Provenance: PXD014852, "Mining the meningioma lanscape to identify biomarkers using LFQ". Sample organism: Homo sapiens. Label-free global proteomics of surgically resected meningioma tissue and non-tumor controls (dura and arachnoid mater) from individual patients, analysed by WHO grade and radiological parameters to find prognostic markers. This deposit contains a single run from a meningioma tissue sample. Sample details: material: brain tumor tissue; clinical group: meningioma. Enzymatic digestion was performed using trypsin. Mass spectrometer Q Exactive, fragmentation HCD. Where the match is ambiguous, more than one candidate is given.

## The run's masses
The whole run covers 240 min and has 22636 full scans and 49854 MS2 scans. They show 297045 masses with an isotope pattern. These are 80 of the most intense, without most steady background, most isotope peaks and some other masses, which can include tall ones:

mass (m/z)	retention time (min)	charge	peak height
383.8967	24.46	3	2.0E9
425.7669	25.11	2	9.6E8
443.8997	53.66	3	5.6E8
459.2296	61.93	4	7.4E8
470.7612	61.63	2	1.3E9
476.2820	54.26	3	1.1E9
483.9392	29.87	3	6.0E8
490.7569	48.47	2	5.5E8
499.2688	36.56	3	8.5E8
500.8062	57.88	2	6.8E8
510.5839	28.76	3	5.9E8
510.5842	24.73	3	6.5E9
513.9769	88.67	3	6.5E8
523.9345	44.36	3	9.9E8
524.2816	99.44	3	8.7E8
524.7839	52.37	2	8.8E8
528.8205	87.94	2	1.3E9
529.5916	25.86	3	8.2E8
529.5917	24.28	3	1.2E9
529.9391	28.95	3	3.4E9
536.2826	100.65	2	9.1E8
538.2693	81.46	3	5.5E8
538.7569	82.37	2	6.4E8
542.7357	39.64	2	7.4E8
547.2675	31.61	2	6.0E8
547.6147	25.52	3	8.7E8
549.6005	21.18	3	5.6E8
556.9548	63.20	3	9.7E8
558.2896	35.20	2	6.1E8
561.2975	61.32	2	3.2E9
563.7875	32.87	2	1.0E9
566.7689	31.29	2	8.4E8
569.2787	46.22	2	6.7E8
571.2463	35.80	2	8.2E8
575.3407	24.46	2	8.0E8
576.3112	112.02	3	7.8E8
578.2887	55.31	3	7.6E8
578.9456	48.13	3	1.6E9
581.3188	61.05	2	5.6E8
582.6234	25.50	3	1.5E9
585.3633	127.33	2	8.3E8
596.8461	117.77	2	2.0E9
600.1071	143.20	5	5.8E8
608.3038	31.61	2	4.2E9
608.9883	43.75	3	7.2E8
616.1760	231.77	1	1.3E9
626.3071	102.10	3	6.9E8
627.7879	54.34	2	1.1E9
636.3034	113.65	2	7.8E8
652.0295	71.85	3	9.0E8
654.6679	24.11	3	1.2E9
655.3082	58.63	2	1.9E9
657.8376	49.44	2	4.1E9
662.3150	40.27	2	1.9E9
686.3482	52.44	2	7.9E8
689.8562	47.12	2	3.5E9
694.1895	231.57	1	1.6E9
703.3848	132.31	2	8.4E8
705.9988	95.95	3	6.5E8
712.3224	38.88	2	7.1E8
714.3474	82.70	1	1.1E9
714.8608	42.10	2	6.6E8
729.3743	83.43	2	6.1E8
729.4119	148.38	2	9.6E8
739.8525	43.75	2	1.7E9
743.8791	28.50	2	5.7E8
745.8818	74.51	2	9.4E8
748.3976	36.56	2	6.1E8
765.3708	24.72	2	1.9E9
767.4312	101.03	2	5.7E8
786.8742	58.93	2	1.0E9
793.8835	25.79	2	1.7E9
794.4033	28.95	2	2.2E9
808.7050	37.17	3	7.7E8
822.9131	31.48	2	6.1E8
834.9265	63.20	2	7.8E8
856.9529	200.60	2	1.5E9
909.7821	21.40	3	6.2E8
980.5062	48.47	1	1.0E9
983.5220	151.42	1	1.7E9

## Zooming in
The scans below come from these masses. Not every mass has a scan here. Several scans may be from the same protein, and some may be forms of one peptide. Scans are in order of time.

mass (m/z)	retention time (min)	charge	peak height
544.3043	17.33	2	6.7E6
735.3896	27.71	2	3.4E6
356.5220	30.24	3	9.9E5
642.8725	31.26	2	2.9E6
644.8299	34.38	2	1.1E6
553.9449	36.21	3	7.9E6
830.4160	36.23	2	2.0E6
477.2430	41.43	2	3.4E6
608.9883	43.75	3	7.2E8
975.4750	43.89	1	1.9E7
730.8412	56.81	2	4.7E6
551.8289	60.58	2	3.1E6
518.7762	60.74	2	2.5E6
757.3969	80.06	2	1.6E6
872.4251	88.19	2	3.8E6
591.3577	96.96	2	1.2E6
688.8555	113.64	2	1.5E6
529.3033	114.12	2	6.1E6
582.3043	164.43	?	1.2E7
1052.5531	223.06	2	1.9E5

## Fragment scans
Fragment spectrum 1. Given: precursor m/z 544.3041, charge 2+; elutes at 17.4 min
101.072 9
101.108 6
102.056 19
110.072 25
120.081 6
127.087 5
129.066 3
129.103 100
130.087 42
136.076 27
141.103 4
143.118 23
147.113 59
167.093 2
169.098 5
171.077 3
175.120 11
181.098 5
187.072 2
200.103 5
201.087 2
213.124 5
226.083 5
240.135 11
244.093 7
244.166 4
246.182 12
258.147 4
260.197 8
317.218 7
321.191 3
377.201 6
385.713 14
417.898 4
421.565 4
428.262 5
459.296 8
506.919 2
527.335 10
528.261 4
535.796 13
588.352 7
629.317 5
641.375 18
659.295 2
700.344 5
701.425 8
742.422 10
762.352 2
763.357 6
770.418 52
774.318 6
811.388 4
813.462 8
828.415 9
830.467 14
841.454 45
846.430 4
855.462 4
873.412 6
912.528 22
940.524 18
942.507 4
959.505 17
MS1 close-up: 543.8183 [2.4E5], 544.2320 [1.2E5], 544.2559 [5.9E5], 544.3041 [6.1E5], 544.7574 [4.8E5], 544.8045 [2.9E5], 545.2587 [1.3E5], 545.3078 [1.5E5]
Peak annotations: y1 = 147.113; y2 = 260.197; y4 = 459.296; y6 = 701.425; y7 = 830.467; y8 = 959.505; b2 = 258.147; b5 = 629.317; b6 = 700.344; b7 = 828.415; y1-H2O = 129.103; y1-NH3 = 130.087; b2-H2O = 240.135; b7-NH3 = 811.388; a1 = 101.108; parent-NH3 2+ = 535.796; imm. Q = 101.072; imm. E = 102.056
Rank 1: KEEIEAQIK 0.99
Protein: 26S proteasome non-ATPase regulatory subunit 9 (PSMD9, O00233)

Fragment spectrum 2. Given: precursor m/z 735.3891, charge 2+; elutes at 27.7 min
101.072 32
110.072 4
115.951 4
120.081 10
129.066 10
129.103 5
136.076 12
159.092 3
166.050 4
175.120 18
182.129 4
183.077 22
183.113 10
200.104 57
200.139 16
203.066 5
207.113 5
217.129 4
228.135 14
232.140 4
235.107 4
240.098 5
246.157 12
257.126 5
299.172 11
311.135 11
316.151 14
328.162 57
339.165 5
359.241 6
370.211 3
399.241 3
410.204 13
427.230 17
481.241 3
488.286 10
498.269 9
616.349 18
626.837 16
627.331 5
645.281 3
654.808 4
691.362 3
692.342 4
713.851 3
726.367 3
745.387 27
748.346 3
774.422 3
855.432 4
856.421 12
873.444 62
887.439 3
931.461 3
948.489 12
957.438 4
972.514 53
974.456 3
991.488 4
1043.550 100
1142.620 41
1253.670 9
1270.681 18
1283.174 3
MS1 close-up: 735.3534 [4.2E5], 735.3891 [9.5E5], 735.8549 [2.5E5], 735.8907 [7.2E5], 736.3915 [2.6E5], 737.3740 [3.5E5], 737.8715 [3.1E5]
Peak annotations: y1 = 175.120; y2 = 246.157; y3 = 359.241; y4 = 488.286; y5 = 616.349; y6 = 745.387; y7 = 873.444; y8 = 972.514; y9 = 1043.550; y10 = 1142.620; y11 = 1270.681; b2 = 200.104; b3 = 328.162; b4 = 427.230; b5 = 498.269; y7-H2O = 855.432; y7-NH3 = 856.421; y11-H2O 2+ = 626.837; y11-NH3 2+ = 627.331; y12-NH3 2+ = 691.362; b2-NH3 = 183.077; b3-NH3 = 311.135; b4-NH3 = 410.204; b5-NH3 = 481.241; internal QV-CO = 200.139; internal QV = 228.135; internal QQ = 257.126; internal QVA = 299.172; imm. Q = 101.072
Rank 1: AQQVAVQEQEIAR 0.99
Protein: Flotillin-1 (FLOT1, O75955)

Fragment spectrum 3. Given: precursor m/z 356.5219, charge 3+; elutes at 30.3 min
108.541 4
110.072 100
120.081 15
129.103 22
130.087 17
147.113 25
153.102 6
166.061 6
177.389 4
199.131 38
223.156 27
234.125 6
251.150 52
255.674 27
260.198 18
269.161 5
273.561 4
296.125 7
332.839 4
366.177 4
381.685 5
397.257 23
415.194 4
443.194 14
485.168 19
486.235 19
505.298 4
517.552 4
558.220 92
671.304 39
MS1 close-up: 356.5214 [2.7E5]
Peak annotations: y1 = 147.113; y3 = 397.257; y3 2+ = 199.131; y4 2+ = 255.674; b3 = 443.194; b4 = 558.220; b5 = 671.304; y1-H2O = 129.103; y1-NH3 = 130.087; a3 = 415.194; internal LH-CO = 223.156; internal LH = 251.150; imm. H = 110.072
Rank 1: [Carbamidomethyl]-QEQDLLHK 0.30; or none of these 0.70
Protein: Myb-binding protein 1A (MYBBP1A, Q9BQG0), if the peptide is right

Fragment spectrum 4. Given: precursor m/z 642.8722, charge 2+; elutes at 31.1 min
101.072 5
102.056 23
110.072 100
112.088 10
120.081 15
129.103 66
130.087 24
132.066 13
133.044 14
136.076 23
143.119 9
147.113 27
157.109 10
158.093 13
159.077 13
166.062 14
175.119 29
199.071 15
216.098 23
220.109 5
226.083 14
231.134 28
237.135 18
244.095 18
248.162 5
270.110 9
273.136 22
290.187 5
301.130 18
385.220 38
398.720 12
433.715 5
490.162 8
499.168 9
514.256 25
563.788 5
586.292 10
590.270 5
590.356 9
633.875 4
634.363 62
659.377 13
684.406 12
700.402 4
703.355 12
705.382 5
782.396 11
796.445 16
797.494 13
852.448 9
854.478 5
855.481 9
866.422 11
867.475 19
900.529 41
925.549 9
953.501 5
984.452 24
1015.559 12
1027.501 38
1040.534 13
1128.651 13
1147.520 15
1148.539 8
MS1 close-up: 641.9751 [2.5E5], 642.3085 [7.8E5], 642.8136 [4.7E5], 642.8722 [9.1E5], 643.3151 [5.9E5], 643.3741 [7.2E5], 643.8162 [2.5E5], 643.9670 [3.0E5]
Peak annotations: y1 = 175.119; y8 = 900.529; y9 = 1015.559; y10 = 1128.651; b3 = 385.220; b6 = 684.406; b7 = 797.494; b8 = 925.549; y1-H2O = 157.109; y1-NH3 = 158.093; parent-H2O 2+ = 633.875; parent-NH3 2+ = 634.363; imm. Q = 101.072; imm. R-NH3 = 112.088
Rank 1: RLDSIVIQQGR 0.99
Protein: SWI/SNF-related matrix-associated actin-dependent regulator of chromatin subfamily A member 5 (SMARCA5, O60264) (or a close relative)

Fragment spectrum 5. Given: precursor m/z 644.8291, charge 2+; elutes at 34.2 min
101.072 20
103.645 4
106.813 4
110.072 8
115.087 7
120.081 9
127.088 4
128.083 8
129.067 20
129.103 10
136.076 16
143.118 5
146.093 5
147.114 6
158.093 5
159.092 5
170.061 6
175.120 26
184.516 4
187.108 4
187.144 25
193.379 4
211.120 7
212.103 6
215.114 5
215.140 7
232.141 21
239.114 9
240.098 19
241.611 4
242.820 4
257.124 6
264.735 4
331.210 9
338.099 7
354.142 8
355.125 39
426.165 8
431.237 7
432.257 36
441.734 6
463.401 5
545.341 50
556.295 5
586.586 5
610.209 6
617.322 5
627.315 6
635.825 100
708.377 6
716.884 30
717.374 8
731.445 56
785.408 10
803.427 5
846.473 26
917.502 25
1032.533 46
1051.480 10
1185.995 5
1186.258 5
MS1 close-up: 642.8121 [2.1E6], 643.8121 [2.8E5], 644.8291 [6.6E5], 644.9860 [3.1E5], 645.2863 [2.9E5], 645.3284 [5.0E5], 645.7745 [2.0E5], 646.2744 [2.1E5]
Peak annotations: y1 = 175.120; y2 = 232.141; y3 = 331.210; y4 = 432.257; y5 = 545.341; y7 = 731.445; y8 = 846.473; y9 = 917.502; y10 = 1032.533; b2 = 257.124; y1-NH3 = 158.093; y2-NH3 = 215.114; b2-H2O = 239.114; b2-NH3 = 240.098; b3-H2O = 354.142; b3-NH3 = 355.125; b4-NH3 = 426.165; a1 = 101.072; parent-H2O 2+ = 635.825; internal SV = 187.108; internal IT-CO = 187.144; internal IT = 215.140
Rank 1: QQDADSVITVGR 0.99
Protein: Golgi resident protein GCP60 (ACBD3, Q9H3P7)

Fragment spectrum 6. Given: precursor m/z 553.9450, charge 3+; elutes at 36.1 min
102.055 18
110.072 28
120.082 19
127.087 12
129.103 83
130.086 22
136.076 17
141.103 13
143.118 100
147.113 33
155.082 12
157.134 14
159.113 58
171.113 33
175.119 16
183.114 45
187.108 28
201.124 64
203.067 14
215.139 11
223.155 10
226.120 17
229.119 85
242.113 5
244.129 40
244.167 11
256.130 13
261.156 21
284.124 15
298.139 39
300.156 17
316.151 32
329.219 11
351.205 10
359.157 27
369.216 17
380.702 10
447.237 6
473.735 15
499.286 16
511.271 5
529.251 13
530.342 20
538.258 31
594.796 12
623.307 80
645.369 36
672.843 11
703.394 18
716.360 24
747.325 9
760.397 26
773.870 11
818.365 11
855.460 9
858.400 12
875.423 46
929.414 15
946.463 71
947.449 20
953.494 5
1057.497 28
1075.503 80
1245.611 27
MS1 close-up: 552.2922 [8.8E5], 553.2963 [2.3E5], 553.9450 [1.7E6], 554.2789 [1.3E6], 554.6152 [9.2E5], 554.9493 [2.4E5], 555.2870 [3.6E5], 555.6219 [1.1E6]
Peak annotations: y1 = 147.113; y2 = 261.156; y4 = 530.342; y5 = 645.369; y6 = 760.397; y6 2+ = 380.702; y7 = 875.423; y8 = 946.463; y8 2+ = 473.735; y9 = 1075.503; y9 2+ = 538.258; y10 2+ = 594.796; y11 = 1245.611; y11 2+ = 623.307; y12 2+ = 672.843; y13 2+ = 716.360; y14 2+ = 773.870; b2 = 229.119; b3 = 316.151; y1-H2O = 129.103; y1-NH3 = 130.086; y2-NH3 = 244.129; y7-NH3 = 858.400; y9-H2O = 1057.497; y9-H2O 2+ = 529.251; b3-H2O = 298.139; a2 = 201.124; internal GI-CO = 143.118; internal SV-CO = 159.113; internal GI = 171.113; internal SV = 187.108; internal DS = 203.067; internal GIE = 300.156; internal DSVG = 359.157; imm. E = 102.055
Rank 1: LDSVGIEADDDRLNK 0.99
Protein: Large ribosomal subunit protein P2 (RPLP2, P05387)

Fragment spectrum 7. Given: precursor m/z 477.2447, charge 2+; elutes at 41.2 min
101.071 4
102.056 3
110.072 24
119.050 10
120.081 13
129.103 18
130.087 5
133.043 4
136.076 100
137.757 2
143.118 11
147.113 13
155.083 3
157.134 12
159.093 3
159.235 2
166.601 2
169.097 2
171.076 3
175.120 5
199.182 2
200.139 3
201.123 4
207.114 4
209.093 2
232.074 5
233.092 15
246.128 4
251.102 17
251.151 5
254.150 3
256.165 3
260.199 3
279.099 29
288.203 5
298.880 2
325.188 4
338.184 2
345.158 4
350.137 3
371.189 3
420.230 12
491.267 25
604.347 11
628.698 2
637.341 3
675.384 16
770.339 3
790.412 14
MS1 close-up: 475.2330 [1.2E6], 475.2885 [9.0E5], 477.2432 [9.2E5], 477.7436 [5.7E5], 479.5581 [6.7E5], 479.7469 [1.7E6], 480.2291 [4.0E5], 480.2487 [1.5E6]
Peak annotations: y1 = 147.113; y2 = 260.199; y3 = 420.230; y4 = 491.267; y5 = 604.347; y6 = 675.384; y7 = 790.412; b2 = 279.099; b3 = 350.137; y1-H2O = 129.103; y1-NH3 = 130.087; a2 = 251.102; internal AC[Carbamidomethyl] = 232.074; internal AIA = 256.165; internal IAC[Carbamidomethyl] = 345.158; imm. C(cam) = 133.043; imm. Y = 136.076
Rank 1: YDAIAC[Carbamidomethyl]LK 0.99
Protein: AH receptor-interacting protein (AIP, O00170)

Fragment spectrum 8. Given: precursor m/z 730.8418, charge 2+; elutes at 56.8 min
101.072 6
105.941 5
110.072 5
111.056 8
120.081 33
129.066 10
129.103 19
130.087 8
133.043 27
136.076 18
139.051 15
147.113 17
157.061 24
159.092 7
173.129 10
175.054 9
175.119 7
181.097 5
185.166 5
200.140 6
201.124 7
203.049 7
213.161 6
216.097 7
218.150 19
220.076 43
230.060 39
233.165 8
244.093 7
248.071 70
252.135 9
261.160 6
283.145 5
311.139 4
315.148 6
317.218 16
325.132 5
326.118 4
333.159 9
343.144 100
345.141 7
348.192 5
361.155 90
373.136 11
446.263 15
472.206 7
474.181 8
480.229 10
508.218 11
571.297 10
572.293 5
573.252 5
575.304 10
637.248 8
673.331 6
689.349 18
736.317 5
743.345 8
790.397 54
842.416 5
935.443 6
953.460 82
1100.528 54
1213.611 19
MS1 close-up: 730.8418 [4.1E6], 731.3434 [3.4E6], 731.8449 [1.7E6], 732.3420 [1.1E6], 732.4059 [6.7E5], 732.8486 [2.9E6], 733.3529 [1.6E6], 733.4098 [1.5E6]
Peak annotations: y1 = 147.113; y2 = 218.150; y3 = 317.218; y4 = 446.263; y5 = 575.304; y6 = 689.349; y7 = 790.397; y8 = 953.460; y9 = 1100.528; y10 = 1213.611; b2 = 248.071; b3 = 361.155; y1-H2O = 129.103; y1-NH3 = 130.087; y2-H2O = 200.140; y2-NH3 = 201.124; y8-H2O = 935.443; b2-H2O = 230.060; b3-H2O = 343.144; a1 = 133.043; a2 = 220.076; a3 = 333.159; internal TN = 216.097; internal LF-CO = 233.165; internal NE = 244.093; internal LF = 261.160; internal FY-CO = 283.145; internal FY = 311.139; internal TNE = 345.141; internal SLF = 348.192; internal NEE = 373.136; internal NEEV = 472.206; internal TNEE = 474.181; imm. F = 120.081; imm. Y = 136.076
Rank 1: C[Carbamidomethyl]SLFYTNEEVAK 0.99
Protein: Matrin-3 (MATR3, P43243)

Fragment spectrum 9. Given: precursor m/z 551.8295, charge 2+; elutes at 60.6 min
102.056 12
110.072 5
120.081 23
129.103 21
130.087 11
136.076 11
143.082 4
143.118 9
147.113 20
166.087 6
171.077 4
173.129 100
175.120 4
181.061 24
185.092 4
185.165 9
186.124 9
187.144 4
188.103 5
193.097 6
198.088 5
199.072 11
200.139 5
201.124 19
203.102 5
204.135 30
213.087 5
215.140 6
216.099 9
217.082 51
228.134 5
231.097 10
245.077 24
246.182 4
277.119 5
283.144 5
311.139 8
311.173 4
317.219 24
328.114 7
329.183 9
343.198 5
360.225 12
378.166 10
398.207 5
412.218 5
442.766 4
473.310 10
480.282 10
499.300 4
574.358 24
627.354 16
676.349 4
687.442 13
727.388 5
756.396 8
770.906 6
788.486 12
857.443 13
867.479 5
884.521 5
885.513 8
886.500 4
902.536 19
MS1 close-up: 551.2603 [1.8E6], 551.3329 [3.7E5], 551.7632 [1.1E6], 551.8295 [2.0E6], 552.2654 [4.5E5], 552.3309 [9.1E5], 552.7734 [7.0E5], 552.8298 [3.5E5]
Peak annotations: y1 = 147.113; y2 = 246.182; y3 = 360.225; y4 = 473.310; y5 = 574.358; y6 = 687.442; y7 = 788.486; y8 = 902.536; b2 = 201.124; y1-H2O = 129.103; y1-NH3 = 130.087; y3-NH3 = 343.198; y8-H2O = 884.521; y8-NH3 = 885.513; y8-H2O 2+ = 442.766; b4-H2O = 398.207; a2 = 173.129; internal LNT-H2O = 311.173; internal LNT = 329.183
Rank 1: SLNTLTLNVK 0.99
Protein: Flotillin-1 (FLOT1, O75955)

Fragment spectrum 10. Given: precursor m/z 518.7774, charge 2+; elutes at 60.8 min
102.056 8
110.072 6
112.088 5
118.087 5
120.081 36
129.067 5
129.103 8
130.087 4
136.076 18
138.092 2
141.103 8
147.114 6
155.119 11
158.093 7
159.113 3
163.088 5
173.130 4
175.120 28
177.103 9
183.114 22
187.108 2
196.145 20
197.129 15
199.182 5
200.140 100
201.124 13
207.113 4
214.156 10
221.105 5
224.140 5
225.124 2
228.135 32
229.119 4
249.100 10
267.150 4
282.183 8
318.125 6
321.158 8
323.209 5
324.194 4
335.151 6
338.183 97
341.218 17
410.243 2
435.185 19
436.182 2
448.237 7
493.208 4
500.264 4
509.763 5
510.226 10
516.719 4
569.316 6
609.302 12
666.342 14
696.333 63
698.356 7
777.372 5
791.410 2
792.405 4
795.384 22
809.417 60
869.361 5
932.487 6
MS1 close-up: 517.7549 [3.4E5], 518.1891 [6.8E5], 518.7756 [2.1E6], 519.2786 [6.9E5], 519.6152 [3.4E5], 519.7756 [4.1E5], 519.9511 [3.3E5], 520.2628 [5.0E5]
Peak annotations: y1 = 175.120; y2 = 338.183; y5 = 609.302; y6 = 696.333; y7 = 809.417; b2 = 228.135; b3 = 341.218; y1-NH3 = 158.093; y2-NH3 = 321.158; y3-NH3 = 436.182; y4-NH3 = 493.208; y7-H2O = 791.410; b3-H2O = 323.209; b3-NH3 = 324.194; b4-H2O = 410.243; a2 = 200.140; internal SV-CO = 159.113; internal LS-CO = 173.130; internal LS-H2O = 183.114; internal SV = 187.108; internal LS = 201.124; imm. R-NH3 = 112.088; imm. Y = 136.076
Rank 1: NLLSVGDYR 0.99
Protein: SWI/SNF-related matrix-associated actin-dependent regulator of chromatin subfamily A member 5 (SMARCA5, O60264)

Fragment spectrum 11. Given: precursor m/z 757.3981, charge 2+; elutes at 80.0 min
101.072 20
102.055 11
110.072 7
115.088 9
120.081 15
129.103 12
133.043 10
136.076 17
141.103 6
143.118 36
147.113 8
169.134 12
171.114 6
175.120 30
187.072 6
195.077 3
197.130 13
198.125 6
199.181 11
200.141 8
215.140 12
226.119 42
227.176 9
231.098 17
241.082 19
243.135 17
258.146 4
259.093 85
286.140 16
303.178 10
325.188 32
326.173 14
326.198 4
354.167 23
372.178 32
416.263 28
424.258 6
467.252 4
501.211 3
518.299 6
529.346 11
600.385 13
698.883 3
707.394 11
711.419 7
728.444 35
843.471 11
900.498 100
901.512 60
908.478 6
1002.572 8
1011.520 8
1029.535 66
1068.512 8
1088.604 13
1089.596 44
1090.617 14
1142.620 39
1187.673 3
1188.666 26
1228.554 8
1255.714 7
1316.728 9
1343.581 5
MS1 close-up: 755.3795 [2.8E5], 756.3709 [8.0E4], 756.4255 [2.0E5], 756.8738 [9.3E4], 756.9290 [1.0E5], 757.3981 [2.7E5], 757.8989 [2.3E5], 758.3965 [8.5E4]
Peak annotations: y1 = 175.120; y2 = 303.178; y3 = 416.263; y4 = 529.346; y5 = 600.385; y6 = 728.444; y7 = 843.471; y8 = 900.498; y9 = 1029.535; y10 = 1142.620; y11 = 1255.714; b2 = 259.093; b3 = 372.178; y6-NH3 = 711.419; y9-H2O = 1011.520; b2-H2O = 241.082; b3-H2O = 354.167; b4-H2O = 467.252; a1 = 102.055; a2 = 231.098; internal EG = 187.072; internal IL-CO = 199.181; internal EI-CO = 215.140; internal IL = 227.176; internal EI = 243.135; imm. Q = 101.072
Rank 1: EEILEGDQAILQR 0.99
Protein: Arf-GAP with SH3 domain, ANK repeat and PH domain-containing protein 3 (ASAP3, Q8TDY4)
Further peaks fit a co-eluting peptide: VPQVSTPTLVEVSR (2+, m/z 756.43): b2 = 197.130; b3 = 325.188; b4 = 424.258; y10 = 1088.604; y11 = 1187.673

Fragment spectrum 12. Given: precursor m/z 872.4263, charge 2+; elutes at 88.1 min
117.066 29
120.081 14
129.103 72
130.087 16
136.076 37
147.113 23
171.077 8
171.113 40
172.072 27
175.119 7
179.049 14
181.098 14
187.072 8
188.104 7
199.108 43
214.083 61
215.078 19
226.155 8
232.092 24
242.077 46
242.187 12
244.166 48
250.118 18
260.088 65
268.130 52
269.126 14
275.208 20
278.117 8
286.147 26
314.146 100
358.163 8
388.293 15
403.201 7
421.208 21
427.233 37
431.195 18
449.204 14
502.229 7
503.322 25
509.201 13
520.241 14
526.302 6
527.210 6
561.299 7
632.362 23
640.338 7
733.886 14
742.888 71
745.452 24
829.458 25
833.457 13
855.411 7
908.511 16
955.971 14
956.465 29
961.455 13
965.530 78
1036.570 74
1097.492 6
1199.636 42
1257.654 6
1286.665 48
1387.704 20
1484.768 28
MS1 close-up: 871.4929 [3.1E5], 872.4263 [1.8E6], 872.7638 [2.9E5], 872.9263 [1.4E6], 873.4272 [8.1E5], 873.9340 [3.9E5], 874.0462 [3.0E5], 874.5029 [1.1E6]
Peak annotations: y1 = 147.113; y2 = 275.208; y3 = 388.293; y4 = 503.322; y5 = 632.362; y6 = 745.452; y7 = 908.511; y8 = 965.530; y9 = 1036.570; y10 = 1199.636; y11 = 1286.665; y12 = 1387.704; y13 = 1484.768; y13 2+ = 742.888; b2 = 260.088; y1-H2O = 129.103; y1-NH3 = 130.087; y13-H2O 2+ = 733.886; b2-H2O = 242.077; b5-H2O = 527.210; a1 = 117.066; a2 = 232.092; internal PT-CO = 171.113; internal PT-H2O = 181.098; internal PT = 199.108; internal LK = 242.187; internal IED = 358.163; internal PTSY = 449.204; internal PTSYA = 520.241; imm. Y = 136.076
Rank 1: [Carbamidomethyl]-SDPTSYAGYIEDLKK 0.70; or none of these 0.30
Protein: Sodium/potassium-transporting ATPase subunit beta-3 (ATP1B3, P54709), if the peptide is right

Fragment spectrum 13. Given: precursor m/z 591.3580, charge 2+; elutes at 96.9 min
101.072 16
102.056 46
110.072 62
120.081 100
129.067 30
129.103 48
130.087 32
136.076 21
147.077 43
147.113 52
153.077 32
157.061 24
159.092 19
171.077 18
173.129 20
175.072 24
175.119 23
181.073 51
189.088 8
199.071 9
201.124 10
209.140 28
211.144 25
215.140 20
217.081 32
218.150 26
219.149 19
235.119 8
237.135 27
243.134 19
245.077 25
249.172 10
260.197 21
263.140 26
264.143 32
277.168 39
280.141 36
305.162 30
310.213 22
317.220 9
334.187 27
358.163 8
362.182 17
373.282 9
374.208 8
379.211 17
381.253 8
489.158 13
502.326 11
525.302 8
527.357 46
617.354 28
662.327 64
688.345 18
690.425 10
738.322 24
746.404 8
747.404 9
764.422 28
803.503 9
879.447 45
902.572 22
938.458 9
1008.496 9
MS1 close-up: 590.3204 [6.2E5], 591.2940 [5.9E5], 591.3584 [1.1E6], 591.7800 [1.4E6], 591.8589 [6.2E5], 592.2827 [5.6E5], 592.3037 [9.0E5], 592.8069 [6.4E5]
Peak annotations: y1 = 147.113; y2 = 218.150; y3 = 317.220; y5 = 527.357; y6 = 690.425; y7 = 803.503; y8 = 902.572; b1 = 181.073; b2 = 280.141; b3 = 379.211; y1-H2O = 129.103; y1-NH3 = 130.087; y2-NH3 = 201.124; a1 = 153.077; internal PLV = 310.213; internal LYP = 374.208; internal PLVA = 381.253; imm. H = 110.072; imm. Y = 136.076
Rank 1: [Carbamyl]-HVVLYPLVAK 0.90
Protein: AH receptor-interacting protein (AIP, O00170)

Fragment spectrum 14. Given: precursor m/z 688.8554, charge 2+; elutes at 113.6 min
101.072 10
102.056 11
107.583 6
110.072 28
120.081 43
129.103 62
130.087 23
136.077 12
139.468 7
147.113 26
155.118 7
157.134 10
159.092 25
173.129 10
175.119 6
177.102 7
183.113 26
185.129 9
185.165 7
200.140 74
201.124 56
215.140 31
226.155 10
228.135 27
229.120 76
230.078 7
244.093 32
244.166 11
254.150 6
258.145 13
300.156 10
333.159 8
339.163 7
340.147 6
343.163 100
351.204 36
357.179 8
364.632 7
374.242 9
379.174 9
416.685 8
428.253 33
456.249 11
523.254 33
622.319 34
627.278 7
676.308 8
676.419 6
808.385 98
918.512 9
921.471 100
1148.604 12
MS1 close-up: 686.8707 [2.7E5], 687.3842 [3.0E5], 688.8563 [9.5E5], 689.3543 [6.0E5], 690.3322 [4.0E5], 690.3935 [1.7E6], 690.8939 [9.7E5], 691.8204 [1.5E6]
Peak annotations: y1 = 147.113; y3 = 351.204; y5 = 523.254; y6 = 622.319; y8 = 808.385; y9 = 921.471; y11 = 1148.604; b2 = 229.120; b3 = 343.163; b4 = 456.249; y1-H2O = 129.103; y1-NH3 = 130.087; a2 = 201.124; a4 = 428.253; internal NI-CO = 200.140; internal NI = 228.135; internal GDG = 230.078; internal EN = 244.093; internal LGE = 300.156; internal ENI = 357.179; imm. E = 102.056; imm. F = 120.081
Rank 1: VENILGEVGDGFK 0.99
Protein: Complex I assembly factor ACAD9, mitochondrial (ACAD9, Q9H845)

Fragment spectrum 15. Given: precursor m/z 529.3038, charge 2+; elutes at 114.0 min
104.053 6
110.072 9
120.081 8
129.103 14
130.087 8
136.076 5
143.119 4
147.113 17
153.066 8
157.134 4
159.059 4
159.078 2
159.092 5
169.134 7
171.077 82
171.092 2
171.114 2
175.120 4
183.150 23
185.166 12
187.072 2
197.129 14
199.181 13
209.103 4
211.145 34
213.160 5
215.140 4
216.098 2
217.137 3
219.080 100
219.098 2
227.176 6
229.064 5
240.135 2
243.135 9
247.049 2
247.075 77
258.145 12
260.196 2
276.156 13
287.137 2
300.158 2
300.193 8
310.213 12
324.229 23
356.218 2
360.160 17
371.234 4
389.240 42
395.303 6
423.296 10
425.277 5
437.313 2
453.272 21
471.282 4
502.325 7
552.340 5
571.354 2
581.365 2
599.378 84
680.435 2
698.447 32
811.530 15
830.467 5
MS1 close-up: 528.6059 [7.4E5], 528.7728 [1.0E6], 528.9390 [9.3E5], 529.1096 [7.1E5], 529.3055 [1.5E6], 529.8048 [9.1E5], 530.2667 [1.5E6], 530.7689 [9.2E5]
Peak annotations: y1 = 147.113; y2 = 276.156; y3 = 389.240; y4 = 502.325; y5 = 599.378; y5 2+ = 300.193; y6 = 698.447; y7 = 811.530; b2 = 247.075; b3 = 360.160; y1-H2O = 129.103; y1-NH3 = 130.087; y2-H2O = 258.145; y3-H2O = 371.234; y5-H2O = 581.365; y6-H2O = 680.435; b2-H2O = 229.064; a2 = 219.080; internal VP-CO = 169.134; internal PI-CO = 183.150; internal IV-CO = 185.166; internal VP = 197.129; internal IL-CO = 199.181; internal PI = 211.145; internal IV = 213.160; internal LE-CO = 215.140; internal IL = 227.176; internal LE = 243.135; internal IVP = 310.213; internal PIL = 324.229; internal ILE = 356.218; internal IVPI = 423.296; internal PILE = 453.272; imm. M = 104.053
Rank 1: DMIVPILEK 0.99
Protein: Scaffold protein ILK (ILK, Q13418)

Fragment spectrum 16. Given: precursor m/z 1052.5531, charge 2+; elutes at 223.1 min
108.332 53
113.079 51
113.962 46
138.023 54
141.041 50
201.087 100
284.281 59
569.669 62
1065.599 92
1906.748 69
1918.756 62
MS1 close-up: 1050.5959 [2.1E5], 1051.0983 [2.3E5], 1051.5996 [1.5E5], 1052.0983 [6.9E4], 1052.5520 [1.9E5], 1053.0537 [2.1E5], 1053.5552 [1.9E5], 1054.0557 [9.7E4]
Peak annotations: y9 = 1065.599; b2 = 201.087
Rank 1: EAVSSAFFSLLQTLSTQFK 0.60; or none of these 0.40
Protein: Myb-binding protein 1A (MYBBP1A, Q9BQG0), if the peptide is right

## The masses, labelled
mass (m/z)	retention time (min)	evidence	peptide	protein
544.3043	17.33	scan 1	KEEIEAQIK	PSMD9
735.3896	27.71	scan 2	AQQVAVQEQEIAR	FLOT1
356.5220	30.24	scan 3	[Carbamidomethyl]-QEQDLLHK (only a guess)	MYBBP1A, if the peptide is right
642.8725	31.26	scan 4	RLDSIVIQQGR	SMARCA5 (or a close relative)
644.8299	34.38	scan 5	QQDADSVITVGR	ACBD3
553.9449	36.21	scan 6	LDSVGIEADDDRLNK	RPLP2
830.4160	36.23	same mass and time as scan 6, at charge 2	LDSVGIEADDDRLNK	RPLP2
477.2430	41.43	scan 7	YDAIAC[Carbamidomethyl]LK	AIP
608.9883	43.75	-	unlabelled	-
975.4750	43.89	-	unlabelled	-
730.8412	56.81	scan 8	C[Carbamidomethyl]SLFYTNEEVAK	MATR3
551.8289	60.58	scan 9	SLNTLTLNVK	FLOT1
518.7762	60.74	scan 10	NLLSVGDYR	SMARCA5
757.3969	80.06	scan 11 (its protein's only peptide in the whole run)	EEILEGDQAILQR	ASAP3 (rests on one peptide)
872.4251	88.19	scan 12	[Carbamidomethyl]-SDPTSYAGYIEDLKK (uncertain)	ATP1B3, if the peptide is right
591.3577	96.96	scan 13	[Carbamyl]-HVVLYPLVAK	AIP
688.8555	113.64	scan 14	VENILGEVGDGFK	ACAD9
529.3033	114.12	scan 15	DMIVPILEK	ILK
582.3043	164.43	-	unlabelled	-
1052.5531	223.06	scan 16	EAVSSAFFSLLQTLSTQFK (uncertain)	MYBBP1A, if the peptide is right

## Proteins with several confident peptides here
- Scans 2 and 9: 2 peptides of Flotillin-1 (FLOT1, O75955). These scans cover residues 42-51 and 262-274 of its 427 residues.
- Scans 4 and 10: 2 peptides of SWI/SNF-related matrix-associated actin-dependent regulator of chromatin subfamily A member 5 (SMARCA5, O60264). These scans cover residues 134-142 and 626-636 of its 1052 residues. 1 of the peptides could also come from a close relative.
- Scans 7 and 13: 2 peptides of AH receptor-interacting protein (AIP, O00170). These scans cover residues 94-103 and 203-210 of its 330 residues.